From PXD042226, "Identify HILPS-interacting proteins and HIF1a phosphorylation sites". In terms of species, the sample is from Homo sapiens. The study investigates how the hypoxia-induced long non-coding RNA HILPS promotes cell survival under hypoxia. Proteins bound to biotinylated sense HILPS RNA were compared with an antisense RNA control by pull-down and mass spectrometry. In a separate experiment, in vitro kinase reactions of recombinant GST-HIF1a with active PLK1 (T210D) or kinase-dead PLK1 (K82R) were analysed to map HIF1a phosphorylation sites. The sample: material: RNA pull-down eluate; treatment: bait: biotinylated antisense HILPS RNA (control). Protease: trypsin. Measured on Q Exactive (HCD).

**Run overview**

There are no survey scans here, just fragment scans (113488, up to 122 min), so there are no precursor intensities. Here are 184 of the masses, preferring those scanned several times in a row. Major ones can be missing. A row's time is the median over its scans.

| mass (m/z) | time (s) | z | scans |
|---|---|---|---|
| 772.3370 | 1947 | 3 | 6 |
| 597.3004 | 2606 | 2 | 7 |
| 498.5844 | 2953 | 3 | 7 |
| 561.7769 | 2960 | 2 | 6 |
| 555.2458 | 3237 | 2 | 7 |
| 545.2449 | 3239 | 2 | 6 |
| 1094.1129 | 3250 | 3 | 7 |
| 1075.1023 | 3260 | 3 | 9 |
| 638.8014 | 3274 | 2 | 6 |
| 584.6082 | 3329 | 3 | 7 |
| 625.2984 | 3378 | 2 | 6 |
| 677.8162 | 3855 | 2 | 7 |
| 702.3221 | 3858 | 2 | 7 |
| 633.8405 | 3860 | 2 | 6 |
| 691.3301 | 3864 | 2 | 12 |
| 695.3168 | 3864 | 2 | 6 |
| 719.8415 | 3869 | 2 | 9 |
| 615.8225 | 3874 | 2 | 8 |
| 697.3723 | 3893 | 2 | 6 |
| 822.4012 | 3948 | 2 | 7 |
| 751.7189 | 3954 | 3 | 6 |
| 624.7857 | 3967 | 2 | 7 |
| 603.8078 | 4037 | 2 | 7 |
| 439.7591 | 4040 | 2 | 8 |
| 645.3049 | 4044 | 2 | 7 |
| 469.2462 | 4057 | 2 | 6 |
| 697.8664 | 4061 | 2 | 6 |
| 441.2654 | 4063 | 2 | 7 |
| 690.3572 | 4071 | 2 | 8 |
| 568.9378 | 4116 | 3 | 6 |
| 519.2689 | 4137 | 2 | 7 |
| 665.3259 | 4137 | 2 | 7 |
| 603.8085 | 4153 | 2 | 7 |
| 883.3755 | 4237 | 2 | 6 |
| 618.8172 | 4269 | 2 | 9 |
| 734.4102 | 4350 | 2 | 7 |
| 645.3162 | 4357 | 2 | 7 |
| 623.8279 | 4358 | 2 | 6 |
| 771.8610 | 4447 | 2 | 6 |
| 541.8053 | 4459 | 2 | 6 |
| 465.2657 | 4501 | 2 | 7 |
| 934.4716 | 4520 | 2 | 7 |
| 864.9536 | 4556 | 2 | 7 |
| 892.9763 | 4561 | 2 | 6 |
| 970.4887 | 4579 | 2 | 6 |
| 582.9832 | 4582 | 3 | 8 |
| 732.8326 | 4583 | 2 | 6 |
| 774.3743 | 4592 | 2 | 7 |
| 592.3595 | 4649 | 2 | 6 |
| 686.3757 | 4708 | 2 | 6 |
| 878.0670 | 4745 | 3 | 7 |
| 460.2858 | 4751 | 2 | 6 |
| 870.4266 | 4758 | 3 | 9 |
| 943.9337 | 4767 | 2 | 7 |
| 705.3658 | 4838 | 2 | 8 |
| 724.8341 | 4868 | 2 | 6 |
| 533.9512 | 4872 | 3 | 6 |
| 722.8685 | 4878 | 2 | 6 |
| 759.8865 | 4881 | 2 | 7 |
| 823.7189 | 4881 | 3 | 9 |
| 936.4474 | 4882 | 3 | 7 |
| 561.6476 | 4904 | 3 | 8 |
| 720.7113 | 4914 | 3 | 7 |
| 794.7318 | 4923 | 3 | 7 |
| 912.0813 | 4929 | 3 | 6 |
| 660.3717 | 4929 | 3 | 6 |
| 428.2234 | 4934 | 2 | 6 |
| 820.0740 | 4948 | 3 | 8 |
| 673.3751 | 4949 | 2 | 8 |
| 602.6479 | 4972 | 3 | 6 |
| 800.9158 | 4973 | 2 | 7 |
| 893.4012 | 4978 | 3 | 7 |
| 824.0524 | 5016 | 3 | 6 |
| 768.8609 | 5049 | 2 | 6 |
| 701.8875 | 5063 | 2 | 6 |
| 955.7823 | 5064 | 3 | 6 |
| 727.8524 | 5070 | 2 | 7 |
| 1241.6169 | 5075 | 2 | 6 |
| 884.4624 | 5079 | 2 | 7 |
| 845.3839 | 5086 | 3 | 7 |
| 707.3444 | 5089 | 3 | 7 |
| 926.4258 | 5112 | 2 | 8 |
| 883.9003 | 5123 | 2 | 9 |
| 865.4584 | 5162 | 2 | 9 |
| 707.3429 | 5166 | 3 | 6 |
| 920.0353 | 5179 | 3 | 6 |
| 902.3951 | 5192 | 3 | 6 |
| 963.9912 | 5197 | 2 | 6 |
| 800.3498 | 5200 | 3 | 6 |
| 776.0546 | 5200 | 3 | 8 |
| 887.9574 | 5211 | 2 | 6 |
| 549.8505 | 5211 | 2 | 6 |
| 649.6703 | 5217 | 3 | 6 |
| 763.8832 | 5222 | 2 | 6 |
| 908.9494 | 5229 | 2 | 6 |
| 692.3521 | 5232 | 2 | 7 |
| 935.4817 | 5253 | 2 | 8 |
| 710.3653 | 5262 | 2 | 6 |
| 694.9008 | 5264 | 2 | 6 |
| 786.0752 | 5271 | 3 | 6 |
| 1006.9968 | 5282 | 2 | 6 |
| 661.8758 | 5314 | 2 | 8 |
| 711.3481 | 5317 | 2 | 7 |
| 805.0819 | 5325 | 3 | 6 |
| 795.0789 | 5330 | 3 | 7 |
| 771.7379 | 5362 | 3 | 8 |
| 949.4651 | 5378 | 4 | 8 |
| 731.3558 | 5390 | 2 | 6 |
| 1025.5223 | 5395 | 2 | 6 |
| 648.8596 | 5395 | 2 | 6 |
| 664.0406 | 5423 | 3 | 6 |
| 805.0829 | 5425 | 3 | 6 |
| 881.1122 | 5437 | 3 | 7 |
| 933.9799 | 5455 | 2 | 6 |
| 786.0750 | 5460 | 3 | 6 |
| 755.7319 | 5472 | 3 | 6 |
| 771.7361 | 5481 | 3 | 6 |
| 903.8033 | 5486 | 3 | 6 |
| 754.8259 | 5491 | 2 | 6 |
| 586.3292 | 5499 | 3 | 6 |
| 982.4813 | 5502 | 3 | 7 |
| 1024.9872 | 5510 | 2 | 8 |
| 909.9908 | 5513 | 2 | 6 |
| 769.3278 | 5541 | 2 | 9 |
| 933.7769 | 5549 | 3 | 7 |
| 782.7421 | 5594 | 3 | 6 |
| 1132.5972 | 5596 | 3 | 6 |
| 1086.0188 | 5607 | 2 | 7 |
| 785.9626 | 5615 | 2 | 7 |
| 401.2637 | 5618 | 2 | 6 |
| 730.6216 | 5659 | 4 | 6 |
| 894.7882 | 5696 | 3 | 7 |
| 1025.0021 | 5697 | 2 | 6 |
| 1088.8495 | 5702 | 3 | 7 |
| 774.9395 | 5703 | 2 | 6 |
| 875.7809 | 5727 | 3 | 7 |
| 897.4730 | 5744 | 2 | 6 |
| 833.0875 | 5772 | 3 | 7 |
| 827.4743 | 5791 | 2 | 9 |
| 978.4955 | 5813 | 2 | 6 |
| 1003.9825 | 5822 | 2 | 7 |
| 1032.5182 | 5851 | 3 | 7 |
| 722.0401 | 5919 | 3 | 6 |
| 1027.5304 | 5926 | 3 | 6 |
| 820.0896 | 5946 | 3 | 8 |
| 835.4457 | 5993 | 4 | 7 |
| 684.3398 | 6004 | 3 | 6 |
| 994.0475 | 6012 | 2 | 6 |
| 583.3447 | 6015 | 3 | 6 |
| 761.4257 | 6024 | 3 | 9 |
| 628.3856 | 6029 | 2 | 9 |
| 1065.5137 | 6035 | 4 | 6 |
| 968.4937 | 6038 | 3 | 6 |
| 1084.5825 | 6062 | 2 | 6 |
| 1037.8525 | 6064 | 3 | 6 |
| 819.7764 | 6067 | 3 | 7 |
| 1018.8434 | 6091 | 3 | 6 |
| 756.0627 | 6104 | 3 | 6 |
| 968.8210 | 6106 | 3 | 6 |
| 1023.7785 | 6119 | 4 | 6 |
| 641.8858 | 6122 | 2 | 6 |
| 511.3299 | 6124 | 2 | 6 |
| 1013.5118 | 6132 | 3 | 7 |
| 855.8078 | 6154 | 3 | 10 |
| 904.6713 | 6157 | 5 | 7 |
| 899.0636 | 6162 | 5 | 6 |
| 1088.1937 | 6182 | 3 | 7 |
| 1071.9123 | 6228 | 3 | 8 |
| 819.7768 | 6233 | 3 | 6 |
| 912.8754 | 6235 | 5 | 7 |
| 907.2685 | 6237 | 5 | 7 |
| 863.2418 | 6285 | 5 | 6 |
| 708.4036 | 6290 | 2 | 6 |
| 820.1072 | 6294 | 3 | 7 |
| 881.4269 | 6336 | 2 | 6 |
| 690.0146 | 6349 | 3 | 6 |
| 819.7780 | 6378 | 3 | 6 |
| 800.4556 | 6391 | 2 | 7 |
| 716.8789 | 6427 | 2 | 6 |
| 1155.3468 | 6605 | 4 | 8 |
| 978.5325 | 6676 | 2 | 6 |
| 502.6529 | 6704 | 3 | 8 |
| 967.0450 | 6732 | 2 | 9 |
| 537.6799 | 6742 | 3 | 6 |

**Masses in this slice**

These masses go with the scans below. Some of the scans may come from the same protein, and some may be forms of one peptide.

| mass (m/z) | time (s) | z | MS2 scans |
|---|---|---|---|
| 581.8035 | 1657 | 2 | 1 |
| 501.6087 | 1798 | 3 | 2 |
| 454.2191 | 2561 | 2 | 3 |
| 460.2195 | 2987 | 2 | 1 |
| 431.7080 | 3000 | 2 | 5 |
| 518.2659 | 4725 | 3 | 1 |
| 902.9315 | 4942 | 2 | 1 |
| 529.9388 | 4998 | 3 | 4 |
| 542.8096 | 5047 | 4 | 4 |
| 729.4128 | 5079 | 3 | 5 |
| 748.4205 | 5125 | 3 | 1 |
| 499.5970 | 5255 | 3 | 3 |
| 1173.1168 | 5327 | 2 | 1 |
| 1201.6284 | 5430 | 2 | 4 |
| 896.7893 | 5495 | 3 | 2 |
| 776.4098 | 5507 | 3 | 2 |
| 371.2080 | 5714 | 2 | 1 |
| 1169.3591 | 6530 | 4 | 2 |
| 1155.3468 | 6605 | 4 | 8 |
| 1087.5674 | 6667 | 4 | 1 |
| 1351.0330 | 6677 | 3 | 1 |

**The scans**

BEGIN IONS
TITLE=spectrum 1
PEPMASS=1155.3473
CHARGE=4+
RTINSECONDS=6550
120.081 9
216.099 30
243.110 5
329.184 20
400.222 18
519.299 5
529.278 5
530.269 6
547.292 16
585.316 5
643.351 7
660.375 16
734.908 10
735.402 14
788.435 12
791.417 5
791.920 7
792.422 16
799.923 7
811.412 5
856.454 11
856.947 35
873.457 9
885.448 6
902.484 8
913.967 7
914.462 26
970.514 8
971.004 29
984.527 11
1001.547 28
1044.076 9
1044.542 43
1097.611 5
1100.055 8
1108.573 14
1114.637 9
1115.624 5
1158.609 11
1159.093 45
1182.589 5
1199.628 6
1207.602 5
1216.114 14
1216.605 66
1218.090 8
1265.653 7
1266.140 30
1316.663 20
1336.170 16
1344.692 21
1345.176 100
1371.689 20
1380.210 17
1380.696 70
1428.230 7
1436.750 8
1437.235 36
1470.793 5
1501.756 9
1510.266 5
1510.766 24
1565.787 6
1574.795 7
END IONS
Top hit: TNIAFLQNVLNNQQFLAGTVDTQFIDENPELFQ(+0.98)LRPAQNR (70%); or TNIAFLQNVLNNQQFLAGTVDTQFIDEN(+0.98)PELFQLRPAQNR (15%)
Positional isomers that this scan does not fully resolve.
From: Pyruvate carboxylase, mitochondrial (PC, P11498)
Ions assigned under the best match: 1345.176 -> y23²⁺; 1380.696 -> y24²⁺; 1216.605 -> y20²⁺; 1159.093 -> y19²⁺; 1044.542 -> y17²⁺; 1437.235 -> y25²⁺; 856.947 -> y14²⁺; 1266.140 -> y21²⁺; 216.099 -> b2; 971.004 -> y16²⁺; 1001.547 -> b9; 914.462 -> y15²⁺; 1510.766 -> y26²⁺; 329.184 -> b3; 1316.663 -> y22²⁺; 1371.689 -> y24-H2O²⁺; 400.222 -> b4; 547.292 -> b5; 1336.170 -> y23-H2O²⁺; 792.422 -> y13²⁺; 660.375 -> b6; 1108.573 -> y18²⁺; 735.402 -> y12²⁺; 788.435 -> b7; 984.527 -> b9-NH3; 1114.637 -> b10; 120.081 -> immonium F; 1501.756 -> y26-H2O²⁺; 902.484 -> b8; 1100.055 -> y18-NH3²⁺; 1428.230 -> y25-H2O²⁺; 643.351 -> b6-NH3; 1574.795 -> y27²⁺; 530.269 -> b5-NH3; 885.448 -> b8-NH3; 1565.787 -> y27-H2O²⁺; 811.412 -> y20³⁺; 1470.793 -> b13; 585.316 -> y5; 243.110 -> QN internal; 1097.611 -> b10-NH3; 519.299 -> a5; 529.278 -> b5-H2O; 1207.602 -> y20-H2O²⁺

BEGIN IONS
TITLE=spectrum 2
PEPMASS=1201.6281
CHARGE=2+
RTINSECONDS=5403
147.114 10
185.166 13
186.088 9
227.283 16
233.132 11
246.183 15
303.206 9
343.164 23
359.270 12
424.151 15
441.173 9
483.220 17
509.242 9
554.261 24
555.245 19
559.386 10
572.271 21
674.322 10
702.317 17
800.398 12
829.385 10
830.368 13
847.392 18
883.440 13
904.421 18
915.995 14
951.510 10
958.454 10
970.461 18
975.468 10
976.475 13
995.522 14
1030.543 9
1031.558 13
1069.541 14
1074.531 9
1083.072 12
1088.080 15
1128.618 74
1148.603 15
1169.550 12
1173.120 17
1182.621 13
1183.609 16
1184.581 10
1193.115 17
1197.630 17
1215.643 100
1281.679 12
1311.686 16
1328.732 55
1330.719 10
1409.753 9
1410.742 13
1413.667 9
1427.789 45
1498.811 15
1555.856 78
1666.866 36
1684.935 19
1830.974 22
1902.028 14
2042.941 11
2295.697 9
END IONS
Top hit: LDNASAFQGAVISPH(+57.02)YDSLLVK (50%); or LDNASAFQGAVISPHYD(+57.02)SLLVK (25%)
Positional isomers that this scan does not fully resolve.
From: Pyruvate carboxylase, mitochondrial (PC, P11498), if the peptide is right
Ions assigned under the best match: 1215.643 -> y10; 1555.856 -> y14; 1128.618 -> y9; 1328.732 -> y11; 1427.789 -> y12; 1666.866 -> y15-NH3; 554.261 -> b6-H2O; 343.164 -> b3; 1830.974 -> y16; 572.271 -> b6; 555.245 -> b6-NH3; 904.421 -> b9; 847.392 -> b8; 702.317 -> b7-NH3; 1193.115 -> precursor-NH3²⁺; 483.220 -> b5-H2O; 1197.630 -> y10-H2O; 1311.686 -> y11-NH3; 246.183 -> y2; 1498.811 -> y13; 1902.028 -> y17; 915.995 -> y16²⁺; 830.368 -> b8-NH3; 1031.558 -> y8; 359.270 -> y3; 147.114 -> y1; 559.386 -> y5; 829.385 -> b8-H2O; 975.468 -> b10; 951.510 -> y17²⁺; 1030.543 -> y19²⁺; 1074.531 -> b11; 186.088 -> NA internal

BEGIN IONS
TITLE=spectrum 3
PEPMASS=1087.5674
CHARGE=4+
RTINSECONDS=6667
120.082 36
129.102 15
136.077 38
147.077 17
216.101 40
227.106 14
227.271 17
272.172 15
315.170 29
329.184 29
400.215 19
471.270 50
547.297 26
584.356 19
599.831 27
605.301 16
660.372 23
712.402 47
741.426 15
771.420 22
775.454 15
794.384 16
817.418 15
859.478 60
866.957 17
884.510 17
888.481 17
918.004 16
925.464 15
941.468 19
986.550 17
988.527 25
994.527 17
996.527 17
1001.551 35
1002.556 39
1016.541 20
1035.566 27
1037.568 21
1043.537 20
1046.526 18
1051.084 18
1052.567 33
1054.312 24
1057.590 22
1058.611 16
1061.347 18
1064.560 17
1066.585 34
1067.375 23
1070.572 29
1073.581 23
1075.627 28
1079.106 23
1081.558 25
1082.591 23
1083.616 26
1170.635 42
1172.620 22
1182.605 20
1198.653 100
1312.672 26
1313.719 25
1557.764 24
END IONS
Top hit: TNIAFLQNVLNNQQFLAGTVDTQFIDENPELFQLRPAQ (90%)
From: Pyruvate carboxylase, mitochondrial (PC, P11498)
Ions assigned: 1198.653 -> y10; 859.478 -> y7; 471.270 -> y4; 712.402 -> y6; 216.101 -> b2; 1002.556 -> b9 M+1; 120.082 -> immonium F; 1001.551 -> b9; 315.170 -> y3; 329.184 -> b3; 599.831 -> y10²⁺; 1083.616 -> y9-H2O; 547.297 -> b5; 660.372 -> b6; 771.420 -> b7-NH3; 584.356 -> y5; 400.215 -> b4; 147.077 -> y1

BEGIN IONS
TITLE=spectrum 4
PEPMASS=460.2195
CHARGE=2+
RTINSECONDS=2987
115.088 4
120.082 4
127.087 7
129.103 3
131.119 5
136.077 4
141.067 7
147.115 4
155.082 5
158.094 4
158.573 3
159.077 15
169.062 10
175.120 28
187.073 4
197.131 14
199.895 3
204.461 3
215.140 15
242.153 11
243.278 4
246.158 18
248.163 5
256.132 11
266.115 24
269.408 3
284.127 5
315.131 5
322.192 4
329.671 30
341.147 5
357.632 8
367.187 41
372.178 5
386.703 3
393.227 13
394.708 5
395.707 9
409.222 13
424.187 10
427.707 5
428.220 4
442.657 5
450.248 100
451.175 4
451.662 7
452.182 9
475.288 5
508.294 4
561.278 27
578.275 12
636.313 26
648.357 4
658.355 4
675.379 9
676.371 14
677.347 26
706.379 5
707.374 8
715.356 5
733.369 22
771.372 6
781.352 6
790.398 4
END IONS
Top hit: EGPE(+57.02)GFAR (90%)
From: Pyruvate carboxylase, mitochondrial (PC, P11498)
Ions assigned: 450.248 -> y4; 367.187 -> y6²⁺; 175.120 -> y1; 636.313 -> y5; 266.115 -> b3-H2O; 733.369 -> y6; 246.158 -> y2; 159.077 -> a2; 393.227 -> y3; 256.132 -> a3; 169.062 -> b2-H2O; 452.182 -> b4-H2O; 127.087 -> GP-CO internal; 284.127 -> b3; 155.082 -> GP internal; 341.147 -> GPE(+57.02) internal; 715.356 -> y6-H2O; 158.094 -> y1-NH3; 120.082 -> immonium F; 187.073 -> b2

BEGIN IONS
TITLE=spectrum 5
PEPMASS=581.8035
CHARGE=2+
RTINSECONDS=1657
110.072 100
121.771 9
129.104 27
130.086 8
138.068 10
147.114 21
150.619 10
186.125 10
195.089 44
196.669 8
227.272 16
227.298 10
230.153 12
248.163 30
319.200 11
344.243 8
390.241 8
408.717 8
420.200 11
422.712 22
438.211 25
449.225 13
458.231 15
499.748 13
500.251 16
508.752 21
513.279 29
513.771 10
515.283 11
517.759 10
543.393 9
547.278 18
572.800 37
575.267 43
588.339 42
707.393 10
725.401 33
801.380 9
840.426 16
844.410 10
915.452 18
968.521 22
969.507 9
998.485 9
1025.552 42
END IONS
Top hit: HGKDHPTAATK (99%)
From: Pyruvate carboxylase, mitochondrial (PC, P11498)
Ions assigned: 110.072 -> immonium H; 195.089 -> b2; 575.267 -> b5; 1025.552 -> y10; 588.339 -> y6; 572.800 -> precursor-H2O²⁺; 725.401 -> y7; 248.163 -> y2; 513.279 -> y10²⁺; 129.104 -> y1-H2O; 438.211 -> b4; 968.521 -> y9; 422.712 -> b8²⁺; 508.752 -> b10²⁺; 147.114 -> y1; 547.278 -> a5; 915.452 -> b9; 500.251 -> b10-H2O²⁺ M+1; 840.426 -> y8; 458.231 -> b9²⁺; 499.748 -> b10-H2O²⁺; 449.225 -> b9-H2O²⁺; 230.153 -> y2-H2O; 319.200 -> y3; 420.200 -> b4-H2O; 707.393 -> y7-H2O; 844.410 -> b8; 186.125 -> GK internal; 998.485 -> b10-H2O; 130.086 -> y1-NH3; 390.241 -> y4

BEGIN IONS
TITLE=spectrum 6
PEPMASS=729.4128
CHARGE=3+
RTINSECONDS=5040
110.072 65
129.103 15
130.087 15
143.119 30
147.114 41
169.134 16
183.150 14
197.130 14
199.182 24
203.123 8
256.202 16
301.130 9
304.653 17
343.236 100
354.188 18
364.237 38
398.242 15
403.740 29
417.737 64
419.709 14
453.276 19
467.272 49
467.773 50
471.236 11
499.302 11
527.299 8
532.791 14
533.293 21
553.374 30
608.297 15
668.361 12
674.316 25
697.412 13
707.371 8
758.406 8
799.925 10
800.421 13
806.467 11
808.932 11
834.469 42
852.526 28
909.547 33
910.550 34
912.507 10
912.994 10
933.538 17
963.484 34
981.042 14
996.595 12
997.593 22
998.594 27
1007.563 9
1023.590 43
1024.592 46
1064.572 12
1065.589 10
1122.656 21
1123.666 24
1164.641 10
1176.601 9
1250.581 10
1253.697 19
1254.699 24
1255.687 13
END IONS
Top hit: LLHYLGHVMVNGPTTPIPVK (99%)
From: Pyruvate carboxylase, mitochondrial (PC, P11498)
Ions assigned: 343.236 -> y3; 110.072 -> immonium H; 417.737 -> b7²⁺; 467.773 -> b8²⁺ M+1; 467.272 -> b8²⁺; 1024.592 -> y10 M+1; 1023.590 -> y10; 834.469 -> b7; 147.114 -> y1; 364.237 -> b3; 910.550 -> y9 M+1; 909.547 -> y9; 553.374 -> y5; 852.526 -> y8; 1123.666 -> y11 M+1; 1254.699 -> y12 M+1; 199.182 -> a2; 1122.656 -> y11; 1253.697 -> y12; 933.538 -> b8; 169.134 -> PV-CO internal; 129.103 -> y1-H2O; 130.087 -> y1-NH3; 532.791 -> b9²⁺; 197.130 -> PV internal; 697.412 -> b6; 1064.572 -> b9; 806.467 -> a7; 471.236 -> HYLG internal; 301.130 -> HY internal; 527.299 -> b4

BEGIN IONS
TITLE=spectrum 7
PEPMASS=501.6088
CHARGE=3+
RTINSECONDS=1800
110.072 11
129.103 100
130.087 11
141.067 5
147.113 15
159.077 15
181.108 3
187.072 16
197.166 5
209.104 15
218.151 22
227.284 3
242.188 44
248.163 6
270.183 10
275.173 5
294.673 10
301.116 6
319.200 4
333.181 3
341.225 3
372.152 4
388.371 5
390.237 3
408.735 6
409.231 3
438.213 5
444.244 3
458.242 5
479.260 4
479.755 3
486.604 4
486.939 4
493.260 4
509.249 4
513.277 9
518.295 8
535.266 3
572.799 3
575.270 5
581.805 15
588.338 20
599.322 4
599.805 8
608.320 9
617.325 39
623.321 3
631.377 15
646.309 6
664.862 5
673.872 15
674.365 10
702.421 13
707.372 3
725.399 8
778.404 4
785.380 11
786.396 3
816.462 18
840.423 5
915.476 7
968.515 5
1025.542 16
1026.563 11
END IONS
Against scan 5, this peptide measures about 340.21 Da heavier. The peaks in common include scan 5's y3, y4, y6, y7, y8, y9, y10 and y10²⁺. Shifted by that mass: that scan's b5 to 915.476 (b8 here).
Top hit: (+57.02)-VIAHGKDHPTAATK (75%)
From: Pyruvate carboxylase, mitochondrial (PC, P11498), if the peptide is right
Ions assigned: 129.103 -> a1; 242.188 -> a2; 617.325 -> y12²⁺; 588.338 -> y6; 1025.542 -> y10; 147.113 -> y1; 581.805 -> y11²⁺; 673.872 -> y13²⁺; 209.104 -> AH internal; 110.072 -> immonium H; 130.087 -> y1-NH3; 294.673 -> y6²⁺; 270.183 -> b2; 608.320 -> y12-H2O²⁺; 513.277 -> y10²⁺; 725.399 -> y7; 915.476 -> b8; 248.163 -> y2; 840.423 -> y8; 438.213 -> HGKD internal; 664.862 -> y13-H2O²⁺; 458.242 -> b8²⁺; 968.515 -> y9; 319.200 -> y3; 572.799 -> y11-H2O²⁺; 181.108 -> AH-CO internal; 390.237 -> y4; 341.225 -> b3

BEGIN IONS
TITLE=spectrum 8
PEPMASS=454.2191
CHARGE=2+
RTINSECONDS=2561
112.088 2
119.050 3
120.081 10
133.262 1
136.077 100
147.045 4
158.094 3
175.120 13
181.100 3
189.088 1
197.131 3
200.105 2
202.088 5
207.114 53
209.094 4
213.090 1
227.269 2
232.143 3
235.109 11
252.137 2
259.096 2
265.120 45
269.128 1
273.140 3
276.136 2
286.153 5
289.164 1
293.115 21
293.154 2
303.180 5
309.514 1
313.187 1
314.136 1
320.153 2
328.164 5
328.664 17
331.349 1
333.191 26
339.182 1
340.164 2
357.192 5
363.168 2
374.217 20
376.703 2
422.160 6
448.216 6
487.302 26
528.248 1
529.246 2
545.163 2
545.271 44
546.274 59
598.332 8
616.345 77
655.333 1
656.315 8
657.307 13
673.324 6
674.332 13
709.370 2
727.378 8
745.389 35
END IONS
Top hit: SFQPDTGR (99%)
From: Pyruvate carboxylase, mitochondrial (PC, P11498)
Ions assigned: 207.114 -> a2; 545.271 -> y5; 333.191 -> y3; 175.120 -> y1; 235.109 -> b2; 120.081 -> immonium F; 448.216 -> y4; 673.324 -> y6; 328.164 -> y6-H2O²⁺; 232.143 -> y2; 273.140 -> y5²⁺; 158.094 -> y1-NH3; 112.088 -> immonium R-NH3; 363.168 -> b3; 528.248 -> y5-NH3; 314.136 -> PDT internal

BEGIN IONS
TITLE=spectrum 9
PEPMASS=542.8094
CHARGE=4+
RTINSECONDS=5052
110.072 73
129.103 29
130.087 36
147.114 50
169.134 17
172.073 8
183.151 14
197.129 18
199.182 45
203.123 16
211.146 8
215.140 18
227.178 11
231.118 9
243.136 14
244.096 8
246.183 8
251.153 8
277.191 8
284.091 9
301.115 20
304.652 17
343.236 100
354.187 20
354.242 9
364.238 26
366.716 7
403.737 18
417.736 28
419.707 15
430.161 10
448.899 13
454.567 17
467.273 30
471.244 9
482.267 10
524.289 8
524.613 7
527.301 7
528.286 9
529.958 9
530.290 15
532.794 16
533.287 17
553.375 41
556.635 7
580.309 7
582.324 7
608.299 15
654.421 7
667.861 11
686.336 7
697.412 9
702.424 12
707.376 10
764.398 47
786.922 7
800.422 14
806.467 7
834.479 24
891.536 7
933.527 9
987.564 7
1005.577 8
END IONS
Against scan 6, this peptide measures about 18.01 Da lighter. Recurring here: scan 6's b7, b7²⁺, b8, b8²⁺, b9²⁺, y1, y3 and y5. Shifted by that mass: that scan's y9 to 891.536, y10 to 1005.577.
Top hit: LLHYLGHVMVNGPT(-18.01)TPIPVK (80%)
From: Pyruvate carboxylase, mitochondrial (PC, P11498), if the peptide is right
Ions assigned: 343.236 -> y3; 110.072 -> immonium H; 147.114 -> y1; 199.182 -> a2; 553.375 -> y5; 130.087 -> y1-NH3; 467.273 -> b8²⁺; 129.103 -> y1-H2O; 417.736 -> b7²⁺; 364.238 -> b3; 834.479 -> b7; 197.129 -> PV internal; 169.134 -> PV-CO internal; 532.794 -> b9²⁺; 203.123 -> VM-CO internal; 183.151 -> PI-CO internal; 227.178 -> b2; 667.861 -> b12²⁺; 707.376 -> b13-H2O²⁺; 231.118 -> VM internal; 697.412 -> b6; 933.527 -> b8; 246.183 -> y2; 277.191 -> y5²⁺; 172.073 -> NG internal; 251.153 -> LH internal; 1005.577 -> y10; 211.146 -> PI internal; 654.421 -> y6; 582.324 -> b10²⁺; 987.564 -> y10-H2O; 527.301 -> b4; 806.467 -> a7; 891.536 -> y9

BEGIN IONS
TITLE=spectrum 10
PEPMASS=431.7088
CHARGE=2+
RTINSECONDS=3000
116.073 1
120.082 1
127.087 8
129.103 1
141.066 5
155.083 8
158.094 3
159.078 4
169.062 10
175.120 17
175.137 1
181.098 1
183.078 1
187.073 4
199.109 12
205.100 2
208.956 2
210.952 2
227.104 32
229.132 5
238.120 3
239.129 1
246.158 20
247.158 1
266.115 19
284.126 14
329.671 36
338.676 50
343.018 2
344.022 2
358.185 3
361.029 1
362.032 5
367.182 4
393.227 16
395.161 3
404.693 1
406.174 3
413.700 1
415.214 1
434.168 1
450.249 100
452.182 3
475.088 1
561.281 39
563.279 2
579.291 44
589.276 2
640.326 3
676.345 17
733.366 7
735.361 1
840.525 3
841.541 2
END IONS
Compared with scan 4, this peptide measures about 57.02 Da lighter. Shared peaks include scan 4's b2, b3, y1, y2, y3 and y4. Shifted by that mass, divided by the ion's charge: that scan's y5 to 579.291, y6 to 676.345, y6²⁺ to 338.676.
Top hit: EGPEGFAR (99%)
From: Pyruvate carboxylase, mitochondrial (PC, P11498)
Ions assigned: 450.249 -> y4; 338.676 -> y6²⁺; 579.291 -> y5; 561.281 -> y5-H2O; 329.671 -> y6-H2O²⁺; 227.104 -> PE internal; 246.158 -> y2; 266.115 -> b3-H2O; 676.345 -> y6; 175.120 -> y1; 393.227 -> y3; 284.126 -> b3; 199.109 -> PE-CO internal; 169.062 -> b2-H2O; 127.087 -> GP-CO internal; 155.083 -> GP internal; 733.366 -> y7; 229.132 -> y2-NH3; 187.073 -> b2; 159.078 -> a2; 358.185 -> y7-H2O²⁺; 452.182 -> b5-H2O; 158.094 -> y1-NH3; 395.161 -> b4-H2O; 205.100 -> GF internal; 120.082 -> immonium F

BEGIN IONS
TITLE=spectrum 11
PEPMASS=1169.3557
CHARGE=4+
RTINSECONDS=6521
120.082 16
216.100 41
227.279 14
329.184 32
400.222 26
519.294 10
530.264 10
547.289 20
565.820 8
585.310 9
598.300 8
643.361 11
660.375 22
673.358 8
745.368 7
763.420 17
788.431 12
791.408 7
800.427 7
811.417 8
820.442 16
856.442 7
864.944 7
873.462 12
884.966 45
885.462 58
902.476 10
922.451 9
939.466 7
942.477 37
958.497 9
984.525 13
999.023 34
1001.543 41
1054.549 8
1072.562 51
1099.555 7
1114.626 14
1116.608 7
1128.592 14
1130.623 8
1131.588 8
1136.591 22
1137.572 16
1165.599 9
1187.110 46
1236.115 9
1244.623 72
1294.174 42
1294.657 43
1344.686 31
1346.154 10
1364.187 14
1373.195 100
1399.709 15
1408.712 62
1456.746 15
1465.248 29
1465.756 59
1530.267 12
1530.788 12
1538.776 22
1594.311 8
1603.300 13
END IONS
Relative to scan 3, the neutral mass is about 327.15 Da heavier. Shared peaks include scan 3's b2, b3, b4, b5, b6 and b9. Shifted by that mass, divided by the ion's charge: that scan's y10²⁺ to 763.420 (y12²⁺ here).
Top hit: TNIAFLQNVLNNQQFLAGTVDTQFIDENPE(+57.02)LFQLRPAQNR (65%)
From: Pyruvate carboxylase, mitochondrial (PC, P11498), if the peptide is right
Ions assigned: 1373.195 -> y23²⁺; 1244.623 -> y20²⁺; 1408.712 -> y24²⁺; 1465.756 -> y25²⁺ M+1; 885.462 -> b8-NH3; 1072.562 -> y17²⁺; 1187.110 -> y19²⁺; 884.966 -> y14²⁺; 1294.174 -> y21²⁺; 216.100 -> b2; 1001.543 -> b9; 942.477 -> y15²⁺; 999.023 -> y16²⁺; 329.184 -> b3; 1344.686 -> y22²⁺; 1465.248 -> y25²⁺; 400.222 -> b4; 1538.776 -> y26²⁺; 1136.591 -> y18²⁺; 660.375 -> b6; 547.289 -> b5; 763.420 -> y12²⁺; 120.082 -> immonium F; 820.442 -> y13²⁺; 1399.709 -> y24-H2O²⁺; 1456.746 -> y25-NH3²⁺; 1114.626 -> b10; 1364.187 -> y23-H2O²⁺; 984.525 -> b9-NH3; 788.431 -> b7; 1530.267 -> y26-NH3²⁺; 643.361 -> b6-NH3; 519.294 -> a5; 902.476 -> b8; 530.264 -> b5-NH3; 585.310 -> y5; 1236.115 -> y20-NH3²⁺; 1594.311 -> y27-NH3²⁺; 939.466 -> y24³⁺

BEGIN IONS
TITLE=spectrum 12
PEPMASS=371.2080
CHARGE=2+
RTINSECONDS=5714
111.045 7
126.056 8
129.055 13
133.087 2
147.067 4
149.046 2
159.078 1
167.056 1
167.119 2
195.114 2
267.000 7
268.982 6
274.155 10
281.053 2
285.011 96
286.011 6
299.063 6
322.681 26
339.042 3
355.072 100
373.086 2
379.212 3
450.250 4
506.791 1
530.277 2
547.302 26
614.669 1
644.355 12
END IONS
Top hit: PPPAGFR (98%)
From: Pyruvate carboxylase, mitochondrial (PC, P11498)
Ions assigned: 547.302 -> y5; 322.681 -> y6²⁺; 644.355 -> y6; 274.155 -> y5²⁺; 450.250 -> y4; 379.212 -> y3; 167.119 -> a2; 195.114 -> b2; 530.277 -> y5-NH3

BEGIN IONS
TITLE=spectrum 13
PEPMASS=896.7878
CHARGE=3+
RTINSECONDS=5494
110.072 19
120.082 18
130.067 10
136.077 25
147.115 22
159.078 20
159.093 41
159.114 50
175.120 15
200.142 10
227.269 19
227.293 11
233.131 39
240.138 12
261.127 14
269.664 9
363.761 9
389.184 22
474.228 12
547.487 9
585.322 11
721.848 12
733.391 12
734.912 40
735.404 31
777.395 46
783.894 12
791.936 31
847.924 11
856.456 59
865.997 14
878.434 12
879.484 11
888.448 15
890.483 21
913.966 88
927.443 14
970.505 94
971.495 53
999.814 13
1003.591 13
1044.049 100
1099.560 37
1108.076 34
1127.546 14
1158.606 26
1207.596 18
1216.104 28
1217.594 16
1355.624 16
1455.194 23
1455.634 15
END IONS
Top hit: GTVDTQFIDENPELFQLRPAQNR (99%)
From: Pyruvate carboxylase, mitochondrial (PC, P11498)
Ions assigned: 1044.049 -> y17²⁺; 970.505 -> y16²⁺; 913.966 -> y15²⁺; 856.456 -> y14²⁺; 734.912 -> y12²⁺; 1099.560 -> y18-NH3²⁺; 1108.076 -> y18²⁺; 791.936 -> y13²⁺; 1216.104 -> y20²⁺; 1158.606 -> y19²⁺; 159.078 -> b2; 120.082 -> immonium F; 1207.596 -> y20-NH3²⁺; 175.120 -> y1; 240.138 -> b3-H2O; 474.228 -> b5; 585.322 -> y5

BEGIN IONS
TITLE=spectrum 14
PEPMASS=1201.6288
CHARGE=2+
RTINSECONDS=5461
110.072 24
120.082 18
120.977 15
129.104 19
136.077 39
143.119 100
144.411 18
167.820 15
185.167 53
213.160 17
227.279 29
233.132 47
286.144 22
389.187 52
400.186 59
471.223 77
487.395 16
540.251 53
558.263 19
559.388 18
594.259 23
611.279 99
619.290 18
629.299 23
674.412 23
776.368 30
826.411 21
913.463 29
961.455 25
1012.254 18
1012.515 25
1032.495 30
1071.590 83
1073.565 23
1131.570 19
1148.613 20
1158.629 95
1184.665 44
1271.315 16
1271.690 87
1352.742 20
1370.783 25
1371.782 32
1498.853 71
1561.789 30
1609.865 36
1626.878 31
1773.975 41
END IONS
Top hit: (+57.02)-LDNASAFQGAVISPHYDSLLVK (75%)
From: Pyruvate carboxylase, mitochondrial (PC, P11498), if the peptide is right
Ions assigned: 143.119 -> a1; 611.279 -> b6-H2O; 1158.629 -> y10; 1271.690 -> y11; 1071.590 -> y9; 471.223 -> b4; 1498.853 -> y14; 400.186 -> b3; 540.251 -> b5-H2O; 185.167 -> VI-CO internal; 1773.975 -> y16; 136.077 -> immonium Y; 1609.865 -> y15-NH3; 1371.782 -> y12 M+1; 1626.878 -> y15; 776.368 -> b7; 1032.495 -> b10; 961.455 -> b9; 1370.783 -> y12; 110.072 -> immonium H; 629.299 -> b6; 674.412 -> y6; 286.144 -> b2; 1352.742 -> y12-H2O; 1131.570 -> b11; 558.263 -> b5; 129.104 -> y1-H2O; 559.388 -> y5; 120.082 -> immonium F; 213.160 -> VI internal

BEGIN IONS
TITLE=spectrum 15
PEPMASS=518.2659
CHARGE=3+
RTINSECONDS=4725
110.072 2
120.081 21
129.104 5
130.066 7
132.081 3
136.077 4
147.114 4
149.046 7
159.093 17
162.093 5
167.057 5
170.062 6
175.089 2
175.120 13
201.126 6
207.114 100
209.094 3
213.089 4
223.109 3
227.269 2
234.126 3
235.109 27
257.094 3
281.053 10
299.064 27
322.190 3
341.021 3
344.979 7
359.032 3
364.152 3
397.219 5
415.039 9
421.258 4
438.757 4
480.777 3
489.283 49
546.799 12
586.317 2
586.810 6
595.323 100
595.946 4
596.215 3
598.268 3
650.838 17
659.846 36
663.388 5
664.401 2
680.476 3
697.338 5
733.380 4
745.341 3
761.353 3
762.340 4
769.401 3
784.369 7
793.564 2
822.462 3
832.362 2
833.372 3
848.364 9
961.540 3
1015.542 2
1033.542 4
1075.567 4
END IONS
Top hit: SFQ(+0.98)PDTGRIEVFR (99%)
From: Pyruvate carboxylase, mitochondrial (PC, P11498)
Ions assigned: 207.114 -> a2; 595.323 -> y10²⁺; 489.283 -> y8²⁺; 659.846 -> y11²⁺; 235.109 -> b2; 120.081 -> immonium F; 650.838 -> y11-H2O²⁺; 175.120 -> y1; 546.799 -> y9²⁺; 586.810 -> y10-NH3²⁺; 663.388 -> y5; 397.219 -> y10³⁺; 1075.567 -> y9-NH3; 438.757 -> y7²⁺; 421.258 -> y3; 213.089 -> PD internal; 733.380 -> y12²⁺; 322.190 -> y2; 364.152 -> b3; 586.317 -> y10-H2O²⁺

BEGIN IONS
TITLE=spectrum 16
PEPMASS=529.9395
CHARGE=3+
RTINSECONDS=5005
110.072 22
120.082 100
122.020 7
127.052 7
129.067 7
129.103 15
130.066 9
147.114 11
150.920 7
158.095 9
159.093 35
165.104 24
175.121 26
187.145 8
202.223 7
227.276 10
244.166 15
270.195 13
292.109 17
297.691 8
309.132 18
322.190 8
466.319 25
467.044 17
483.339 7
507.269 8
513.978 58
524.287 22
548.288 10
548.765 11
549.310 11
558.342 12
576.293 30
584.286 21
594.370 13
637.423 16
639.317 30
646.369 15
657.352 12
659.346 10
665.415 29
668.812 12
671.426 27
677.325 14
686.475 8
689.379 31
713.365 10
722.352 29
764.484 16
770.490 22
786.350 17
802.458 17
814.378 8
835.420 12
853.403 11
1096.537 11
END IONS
Top hit: NH(+57.02)PGLLLM(+15.99)DTTFR (40%); or (+57.02)-NHPGLLLM(+15.99)DTTFR (35%)
Positional isomers that this scan does not fully resolve.
From: Pyruvate carboxylase, mitochondrial (PC, P11498), if the peptide is right
Ions assigned under the best match: 120.082 -> immonium F; 689.379 -> b6; 639.317 -> y5; 576.293 -> b5; 722.352 -> y6-CH4SO; 175.121 -> y1; 524.287 -> y4; 110.072 -> immonium H; 309.132 -> b2; 802.458 -> b7; 786.350 -> y6; 292.109 -> b2-NH3; 158.095 -> y1-NH3; 322.190 -> y2

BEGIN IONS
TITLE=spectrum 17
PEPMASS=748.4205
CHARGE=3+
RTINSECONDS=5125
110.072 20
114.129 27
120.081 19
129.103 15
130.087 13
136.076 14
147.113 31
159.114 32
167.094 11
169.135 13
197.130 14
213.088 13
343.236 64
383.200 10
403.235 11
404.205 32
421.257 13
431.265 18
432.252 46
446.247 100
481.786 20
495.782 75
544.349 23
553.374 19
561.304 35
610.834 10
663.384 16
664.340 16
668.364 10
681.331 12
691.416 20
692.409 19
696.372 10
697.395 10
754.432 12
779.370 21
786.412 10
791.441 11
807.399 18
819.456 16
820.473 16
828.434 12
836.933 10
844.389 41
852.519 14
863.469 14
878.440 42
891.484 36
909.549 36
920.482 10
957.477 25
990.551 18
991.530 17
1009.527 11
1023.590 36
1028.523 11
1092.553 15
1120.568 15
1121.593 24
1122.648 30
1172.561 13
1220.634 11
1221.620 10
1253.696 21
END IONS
Compared with scan 6, the neutral mass is about 57.02 Da heavier. Recurring here: that scan's y1, y3, y5, y8, y9, y10, y11 and y12. Shifted by that mass, divided by the ion's charge: scan 6's b3 to 421.257, b6 to 754.432, b7 to 891.484, b7²⁺ to 446.247, b8 to 990.551.
Top hit: LLH(+57.02)YLGHVMVNGPTTPIPVK (65%); or (+57.02)-LLHYLGHVMVNGPTTPIPVK (5%)
Positional isomers that this scan does not fully resolve.
From: Pyruvate carboxylase, mitochondrial (PC, P11498), if the peptide is right
Ions assigned under the best match: 446.247 -> b7²⁺; 495.782 -> b8²⁺; 343.236 -> y3; 909.549 -> y9; 891.484 -> b7; 1023.590 -> y10; 561.304 -> b9²⁺; 147.113 -> y1; 1122.648 -> y11; 1121.593 -> b9; 1253.696 -> y12; 110.072 -> immonium H; 553.374 -> y5; 990.551 -> b8; 129.103 -> y1-H2O; 852.519 -> y8; 197.130 -> PV internal; 136.076 -> immonium Y; 421.257 -> b3; 169.135 -> PV-CO internal; 130.087 -> y1-NH3; 754.432 -> b6; 610.834 -> b10²⁺; 668.364 -> y13-NH3²⁺; 696.372 -> b12²⁺; 697.395 -> b5; 836.933 -> b15-H2O²⁺; 786.412 -> b14-H2O²⁺

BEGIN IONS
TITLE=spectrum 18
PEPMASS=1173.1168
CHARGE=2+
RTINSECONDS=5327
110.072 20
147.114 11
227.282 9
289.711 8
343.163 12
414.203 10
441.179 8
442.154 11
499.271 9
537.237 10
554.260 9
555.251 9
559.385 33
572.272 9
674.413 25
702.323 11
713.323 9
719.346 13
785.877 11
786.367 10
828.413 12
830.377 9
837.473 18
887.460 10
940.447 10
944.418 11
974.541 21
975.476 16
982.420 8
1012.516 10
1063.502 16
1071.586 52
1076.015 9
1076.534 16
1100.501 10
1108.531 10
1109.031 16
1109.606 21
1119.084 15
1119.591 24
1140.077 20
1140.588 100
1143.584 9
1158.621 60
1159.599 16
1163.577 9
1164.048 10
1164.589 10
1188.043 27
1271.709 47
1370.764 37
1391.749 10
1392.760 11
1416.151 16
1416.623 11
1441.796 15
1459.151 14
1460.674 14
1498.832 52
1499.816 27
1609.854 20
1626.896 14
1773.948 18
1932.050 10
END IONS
Top hit: LDNASAFQGAVISPHYDSLLVK (99%)
From: Pyruvate carboxylase, mitochondrial (PC, P11498)
Ions assigned: 1140.588 -> y10-H2O; 1158.621 -> y10; 1071.586 -> y9; 1498.832 -> y14; 1271.709 -> y11; 1370.764 -> y12; 559.385 -> y5; 674.413 -> y6; 974.541 -> y8; 1609.854 -> y15-NH3; 110.072 -> immonium H; 837.473 -> y7; 1773.948 -> y16; 975.476 -> b10; 1441.796 -> y13; 1626.896 -> y15; 719.346 -> b7; 343.163 -> b3; 702.323 -> b7-NH3; 147.114 -> y1; 1164.589 -> precursor-NH3²⁺; 414.203 -> b4; 1932.050 -> y18; 830.377 -> b8-NH3; 572.272 -> b6; 554.260 -> b6-H2O; 555.251 -> b6-NH3

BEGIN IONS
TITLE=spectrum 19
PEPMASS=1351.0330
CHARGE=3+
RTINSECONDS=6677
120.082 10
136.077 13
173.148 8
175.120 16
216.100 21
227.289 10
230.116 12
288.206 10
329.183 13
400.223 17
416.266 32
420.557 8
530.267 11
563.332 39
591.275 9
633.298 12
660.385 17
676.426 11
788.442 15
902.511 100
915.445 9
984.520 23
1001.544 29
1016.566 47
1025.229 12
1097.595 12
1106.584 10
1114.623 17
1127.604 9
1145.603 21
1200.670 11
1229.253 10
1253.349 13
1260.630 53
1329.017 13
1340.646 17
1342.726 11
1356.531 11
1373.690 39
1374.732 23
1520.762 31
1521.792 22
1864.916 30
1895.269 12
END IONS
Against scan 3, this peptide measures about 296.16 Da lighter. Shared peaks include that scan's b2, b3, b4, b6 and b9. Shifted by that mass: scan 3's y10 to 902.511 (y7 here).
Top hit: TNIAFLQNVLNNQQFLAGTVDTQFIDENPELFQLR (99%)
From: Pyruvate carboxylase, mitochondrial (PC, P11498)
Ions assigned: 902.511 -> y7; 1260.630 -> y10; 1016.566 -> y8; 1373.690 -> y11; 563.332 -> y4; 416.266 -> y3; 1520.762 -> y12; 1864.916 -> y15; 1001.544 -> b9; 984.520 -> b9-NH3; 1145.603 -> y9; 216.100 -> b2; 660.385 -> b6; 400.223 -> b4; 1114.623 -> b10; 175.120 -> y1; 788.442 -> b7; 329.183 -> b3; 1097.595 -> b10-NH3; 230.116 -> TQ internal; 530.267 -> b5-NH3; 1342.726 -> b12; 676.426 -> y5; 288.206 -> y2; 120.082 -> immonium F; 1127.604 -> y9-H2O

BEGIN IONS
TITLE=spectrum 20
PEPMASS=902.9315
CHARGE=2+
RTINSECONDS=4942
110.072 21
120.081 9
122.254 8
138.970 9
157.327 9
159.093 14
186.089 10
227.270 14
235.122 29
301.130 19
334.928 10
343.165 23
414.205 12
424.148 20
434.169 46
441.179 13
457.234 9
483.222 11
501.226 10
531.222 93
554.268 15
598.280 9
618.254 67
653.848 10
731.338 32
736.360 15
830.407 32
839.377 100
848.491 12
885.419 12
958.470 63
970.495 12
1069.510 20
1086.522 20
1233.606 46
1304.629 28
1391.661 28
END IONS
Compared with scan 18, the neutral mass is about 540.37 Da lighter. The peaks in common include that scan's b3 and b4. Moved by the same mass: scan 18's y8 to 434.169 (y3 here), y9 to 531.222 (y4 here), y10 to 618.254 (y5 here), y11 to 731.338 (y6 here), y12 to 830.407 (y7 here).
Top hit: LDNASAFQGAVISPHYD (99%)
From: Pyruvate carboxylase, mitochondrial (PC, P11498)
Ions assigned: 531.222 -> y4; 618.254 -> y5; 958.470 -> y9; 434.169 -> y3; 1233.606 -> y11; 731.338 -> y6; 830.407 -> y7; 235.122 -> PH internal; 1391.661 -> y13; 1304.629 -> y12; 343.165 -> b3; 110.072 -> immonium H; 1069.510 -> y10-NH3; 1086.522 -> y10; 301.130 -> HY internal; 414.205 -> b4; 483.222 -> b5-H2O; 186.089 -> NA internal; 501.226 -> b5; 120.081 -> immonium F

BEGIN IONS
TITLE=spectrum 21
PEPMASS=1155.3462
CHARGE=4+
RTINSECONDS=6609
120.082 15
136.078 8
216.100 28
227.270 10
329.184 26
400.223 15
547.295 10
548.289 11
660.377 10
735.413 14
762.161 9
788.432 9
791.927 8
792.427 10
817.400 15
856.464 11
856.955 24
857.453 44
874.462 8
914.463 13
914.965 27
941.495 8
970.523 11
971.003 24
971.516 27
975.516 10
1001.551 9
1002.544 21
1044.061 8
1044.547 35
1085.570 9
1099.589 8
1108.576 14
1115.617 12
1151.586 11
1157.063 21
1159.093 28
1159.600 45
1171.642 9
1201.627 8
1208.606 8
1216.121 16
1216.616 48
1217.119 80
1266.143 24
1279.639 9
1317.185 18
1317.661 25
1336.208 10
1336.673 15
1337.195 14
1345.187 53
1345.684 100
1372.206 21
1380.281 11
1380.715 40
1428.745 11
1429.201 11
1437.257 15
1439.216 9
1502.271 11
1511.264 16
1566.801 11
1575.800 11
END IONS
Top hit: TNIAFLQNVLNNQQFLAGTVDTQFIDENPELFQ(+0.98)LRPAQNR (35%); or TNIAFLQNVLNNQQFLAGTVDTQFIDENPELFQLRPAQN(+0.98)R (25%); or TNIAFLQNVLNNQQFLAGTVDTQFIDENPELFQLRPAQ(+0.98)NR (25%)
Positional isomers that this scan does not fully resolve.
From: Pyruvate carboxylase, mitochondrial (PC, P11498), if the peptide is right
Ions assigned under the best match: 1345.684 -> y23²⁺ M+1; 1217.119 -> y20²⁺ M+1; 1345.187 -> y23²⁺; 1216.616 -> y20²⁺; 1159.600 -> y19²⁺ M+1; 857.453 -> y14²⁺ M+1; 1380.715 -> y24²⁺; 1044.547 -> y17²⁺; 1159.093 -> y19²⁺; 216.100 -> b2; 914.965 -> y15²⁺ M+1; 329.184 -> b3; 971.003 -> y16²⁺; 1266.143 -> y21²⁺; 856.955 -> y14²⁺; 1372.206 -> y24-NH3²⁺; 1336.673 -> y23-NH3²⁺; 120.082 -> immonium F; 1437.257 -> y25²⁺; 400.223 -> b4; 1108.576 -> y18²⁺; 735.413 -> y12²⁺; 914.463 -> y15²⁺; 1428.745 -> y25-NH3²⁺; 1502.271 -> y26-NH3²⁺; 1566.801 -> y13-NH3; 660.377 -> b6; 792.427 -> y13²⁺; 547.295 -> b5; 1001.551 -> b9; 788.432 -> b7

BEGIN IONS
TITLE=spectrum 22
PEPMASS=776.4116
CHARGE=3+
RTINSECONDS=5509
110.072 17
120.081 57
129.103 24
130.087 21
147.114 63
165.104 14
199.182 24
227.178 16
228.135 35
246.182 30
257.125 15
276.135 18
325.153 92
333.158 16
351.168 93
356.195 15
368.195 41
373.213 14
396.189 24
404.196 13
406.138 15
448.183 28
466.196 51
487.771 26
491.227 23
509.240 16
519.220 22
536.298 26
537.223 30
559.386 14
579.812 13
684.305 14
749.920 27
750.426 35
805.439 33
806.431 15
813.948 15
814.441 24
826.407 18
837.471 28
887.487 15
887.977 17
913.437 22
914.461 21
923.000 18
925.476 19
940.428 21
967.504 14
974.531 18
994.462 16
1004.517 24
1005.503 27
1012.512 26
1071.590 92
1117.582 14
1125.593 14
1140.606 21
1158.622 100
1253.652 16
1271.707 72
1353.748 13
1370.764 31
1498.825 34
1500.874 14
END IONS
Compared with scan 18, this peptide measures about 18.01 Da lighter. Recurring here: that scan's y5, y7, y8, y9, y10, y11, y12 and y14. Moved by the same mass: scan 18's b3 to 325.153, b4 to 396.189.
Top hit: LD(-18.01)NASAFQGAVISPHYDSLLVK (85%)
From: Pyruvate carboxylase, mitochondrial (PC, P11498)
Ions assigned: 1158.622 -> y10; 325.153 -> b3; 1071.590 -> y9; 1271.707 -> y11; 147.114 -> y1; 120.081 -> immonium F; 466.196 -> b5-NH3; 368.195 -> a4; 228.135 -> GAV internal; 750.426 -> y14²⁺ M+1; 1498.825 -> y14; 805.439 -> y15-NH3²⁺; 1370.764 -> y12; 246.182 -> y2; 837.471 -> y7; 749.920 -> y14²⁺; 487.771 -> y8²⁺; 536.298 -> y9²⁺; 396.189 -> b4; 129.103 -> y1-H2O; 199.182 -> LL-CO internal; 1140.606 -> y10-H2O; 130.087 -> y1-NH3; 940.428 -> b10-NH3; 276.135 -> FQ internal; 974.531 -> y8; 923.000 -> y17²⁺; 110.072 -> immonium H; 333.158 -> FQG internal; 227.178 -> LL internal; 356.195 -> QGAV internal; 813.948 -> y15²⁺; 257.125 -> QGA internal; 887.487 -> y16²⁺; 684.305 -> b7-NH3; 559.386 -> y5; 1353.748 -> y12-NH3; 404.196 -> AFQG internal; 579.812 -> y10²⁺

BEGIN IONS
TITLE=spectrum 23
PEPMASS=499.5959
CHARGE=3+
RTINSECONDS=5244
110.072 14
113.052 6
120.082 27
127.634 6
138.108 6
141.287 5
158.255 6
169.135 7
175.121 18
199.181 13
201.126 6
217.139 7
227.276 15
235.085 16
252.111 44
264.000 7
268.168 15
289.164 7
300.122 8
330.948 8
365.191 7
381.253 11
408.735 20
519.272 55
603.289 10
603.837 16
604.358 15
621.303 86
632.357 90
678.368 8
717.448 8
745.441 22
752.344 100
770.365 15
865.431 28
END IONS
Top hit: NHPGLLLMD(-18.01)TTFR (50%); or NHPGLLLMDT(-18.01)TFR (20%); or NHPGLLLMDTT(-18.01)FR (20%)
Positional isomers that this scan does not fully resolve.
From: Pyruvate carboxylase, mitochondrial (PC, P11498)
Ions assigned under the best match: 752.344 -> y6; 632.357 -> b6; 621.303 -> y5; 519.272 -> b5; 252.111 -> b2; 865.431 -> y7; 120.082 -> immonium F; 745.441 -> b7; 175.121 -> y1; 235.085 -> b2-NH3; 268.168 -> PGL internal; 604.358 -> a6; 110.072 -> immonium H; 381.253 -> PGLL internal; 603.289 -> y5-H2O; 300.122 -> D(-18.01)TT internal; 717.448 -> a7

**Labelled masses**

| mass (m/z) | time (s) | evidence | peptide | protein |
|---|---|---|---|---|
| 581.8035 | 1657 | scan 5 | HGKDHPTAATK | PC |
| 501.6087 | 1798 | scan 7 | (+57.02)-VIAHGKDHPTAATK (uncertain) | PC, if the peptide is right |
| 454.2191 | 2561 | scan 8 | SFQPDTGR | PC |
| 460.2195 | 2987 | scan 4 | EGPE(+57.02)GFAR | PC |
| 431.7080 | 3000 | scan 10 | EGPEGFAR | PC |
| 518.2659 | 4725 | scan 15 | SFQ(+0.98)PDTGRIEVFR | PC |
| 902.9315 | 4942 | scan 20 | LDNASAFQGAVISPHYD | PC |
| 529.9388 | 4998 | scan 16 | NH(+57.02)PGLLLM(+15.99)DTTFR (only a guess) | PC, if the peptide is right |
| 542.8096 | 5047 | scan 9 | LLHYLGHVMVNGPT(-18.01)TPIPVK (uncertain) | PC, if the peptide is right |
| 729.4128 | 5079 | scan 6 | LLHYLGHVMVNGPTTPIPVK | PC |
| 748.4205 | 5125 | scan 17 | LLH(+57.02)YLGHVMVNGPTTPIPVK (uncertain) | PC, if the peptide is right |
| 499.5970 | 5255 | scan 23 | NHPGLLLMD(-18.01)TTFR (site uncertain) | PC |
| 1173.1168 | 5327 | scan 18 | LDNASAFQGAVISPHYDSLLVK | PC |
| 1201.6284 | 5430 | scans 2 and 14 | (+57.02)-LDNASAFQGAVISPHYDSLLVK (uncertain) | PC, if the peptide is right |
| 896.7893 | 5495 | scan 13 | GTVDTQFIDENPELFQLRPAQNR | PC |
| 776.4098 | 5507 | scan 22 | LD(-18.01)NASAFQGAVISPHYDSLLVK | PC |
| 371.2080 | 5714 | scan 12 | PPPAGFR | PC |
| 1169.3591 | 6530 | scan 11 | TNIAFLQNVLNNQQFLAGTVDTQFIDENPE(+57.02)LFQLRPAQNR (uncertain) | PC, if the peptide is right |
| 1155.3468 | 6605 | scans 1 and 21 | TNIAFLQNVLNNQQFLAGTVDTQFIDENPELFQ(+0.98)LRPAQNR (site uncertain) | PC |
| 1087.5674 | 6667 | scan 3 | TNIAFLQNVLNNQQFLAGTVDTQFIDENPELFQLRPAQ | PC |
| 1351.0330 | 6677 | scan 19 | TNIAFLQNVLNNQQFLAGTVDTQFIDENPELFQLR | PC |

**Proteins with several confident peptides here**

- Scans 1, 3, 4, 5, 6, 8, 10, 12, 13, 15, 18, 19, 20, 22 and 23: 13 peptides of Pyruvate carboxylase, mitochondrial (PC, P11498). These scans cover residues 386-398, 407-428, 432-442, 457-496, 500-519, 536-542, 548-555 and 559-571 of its 1178 residues. Scans 2, 7, 9, 11, 14, 16, 17 and 21 may belong here too.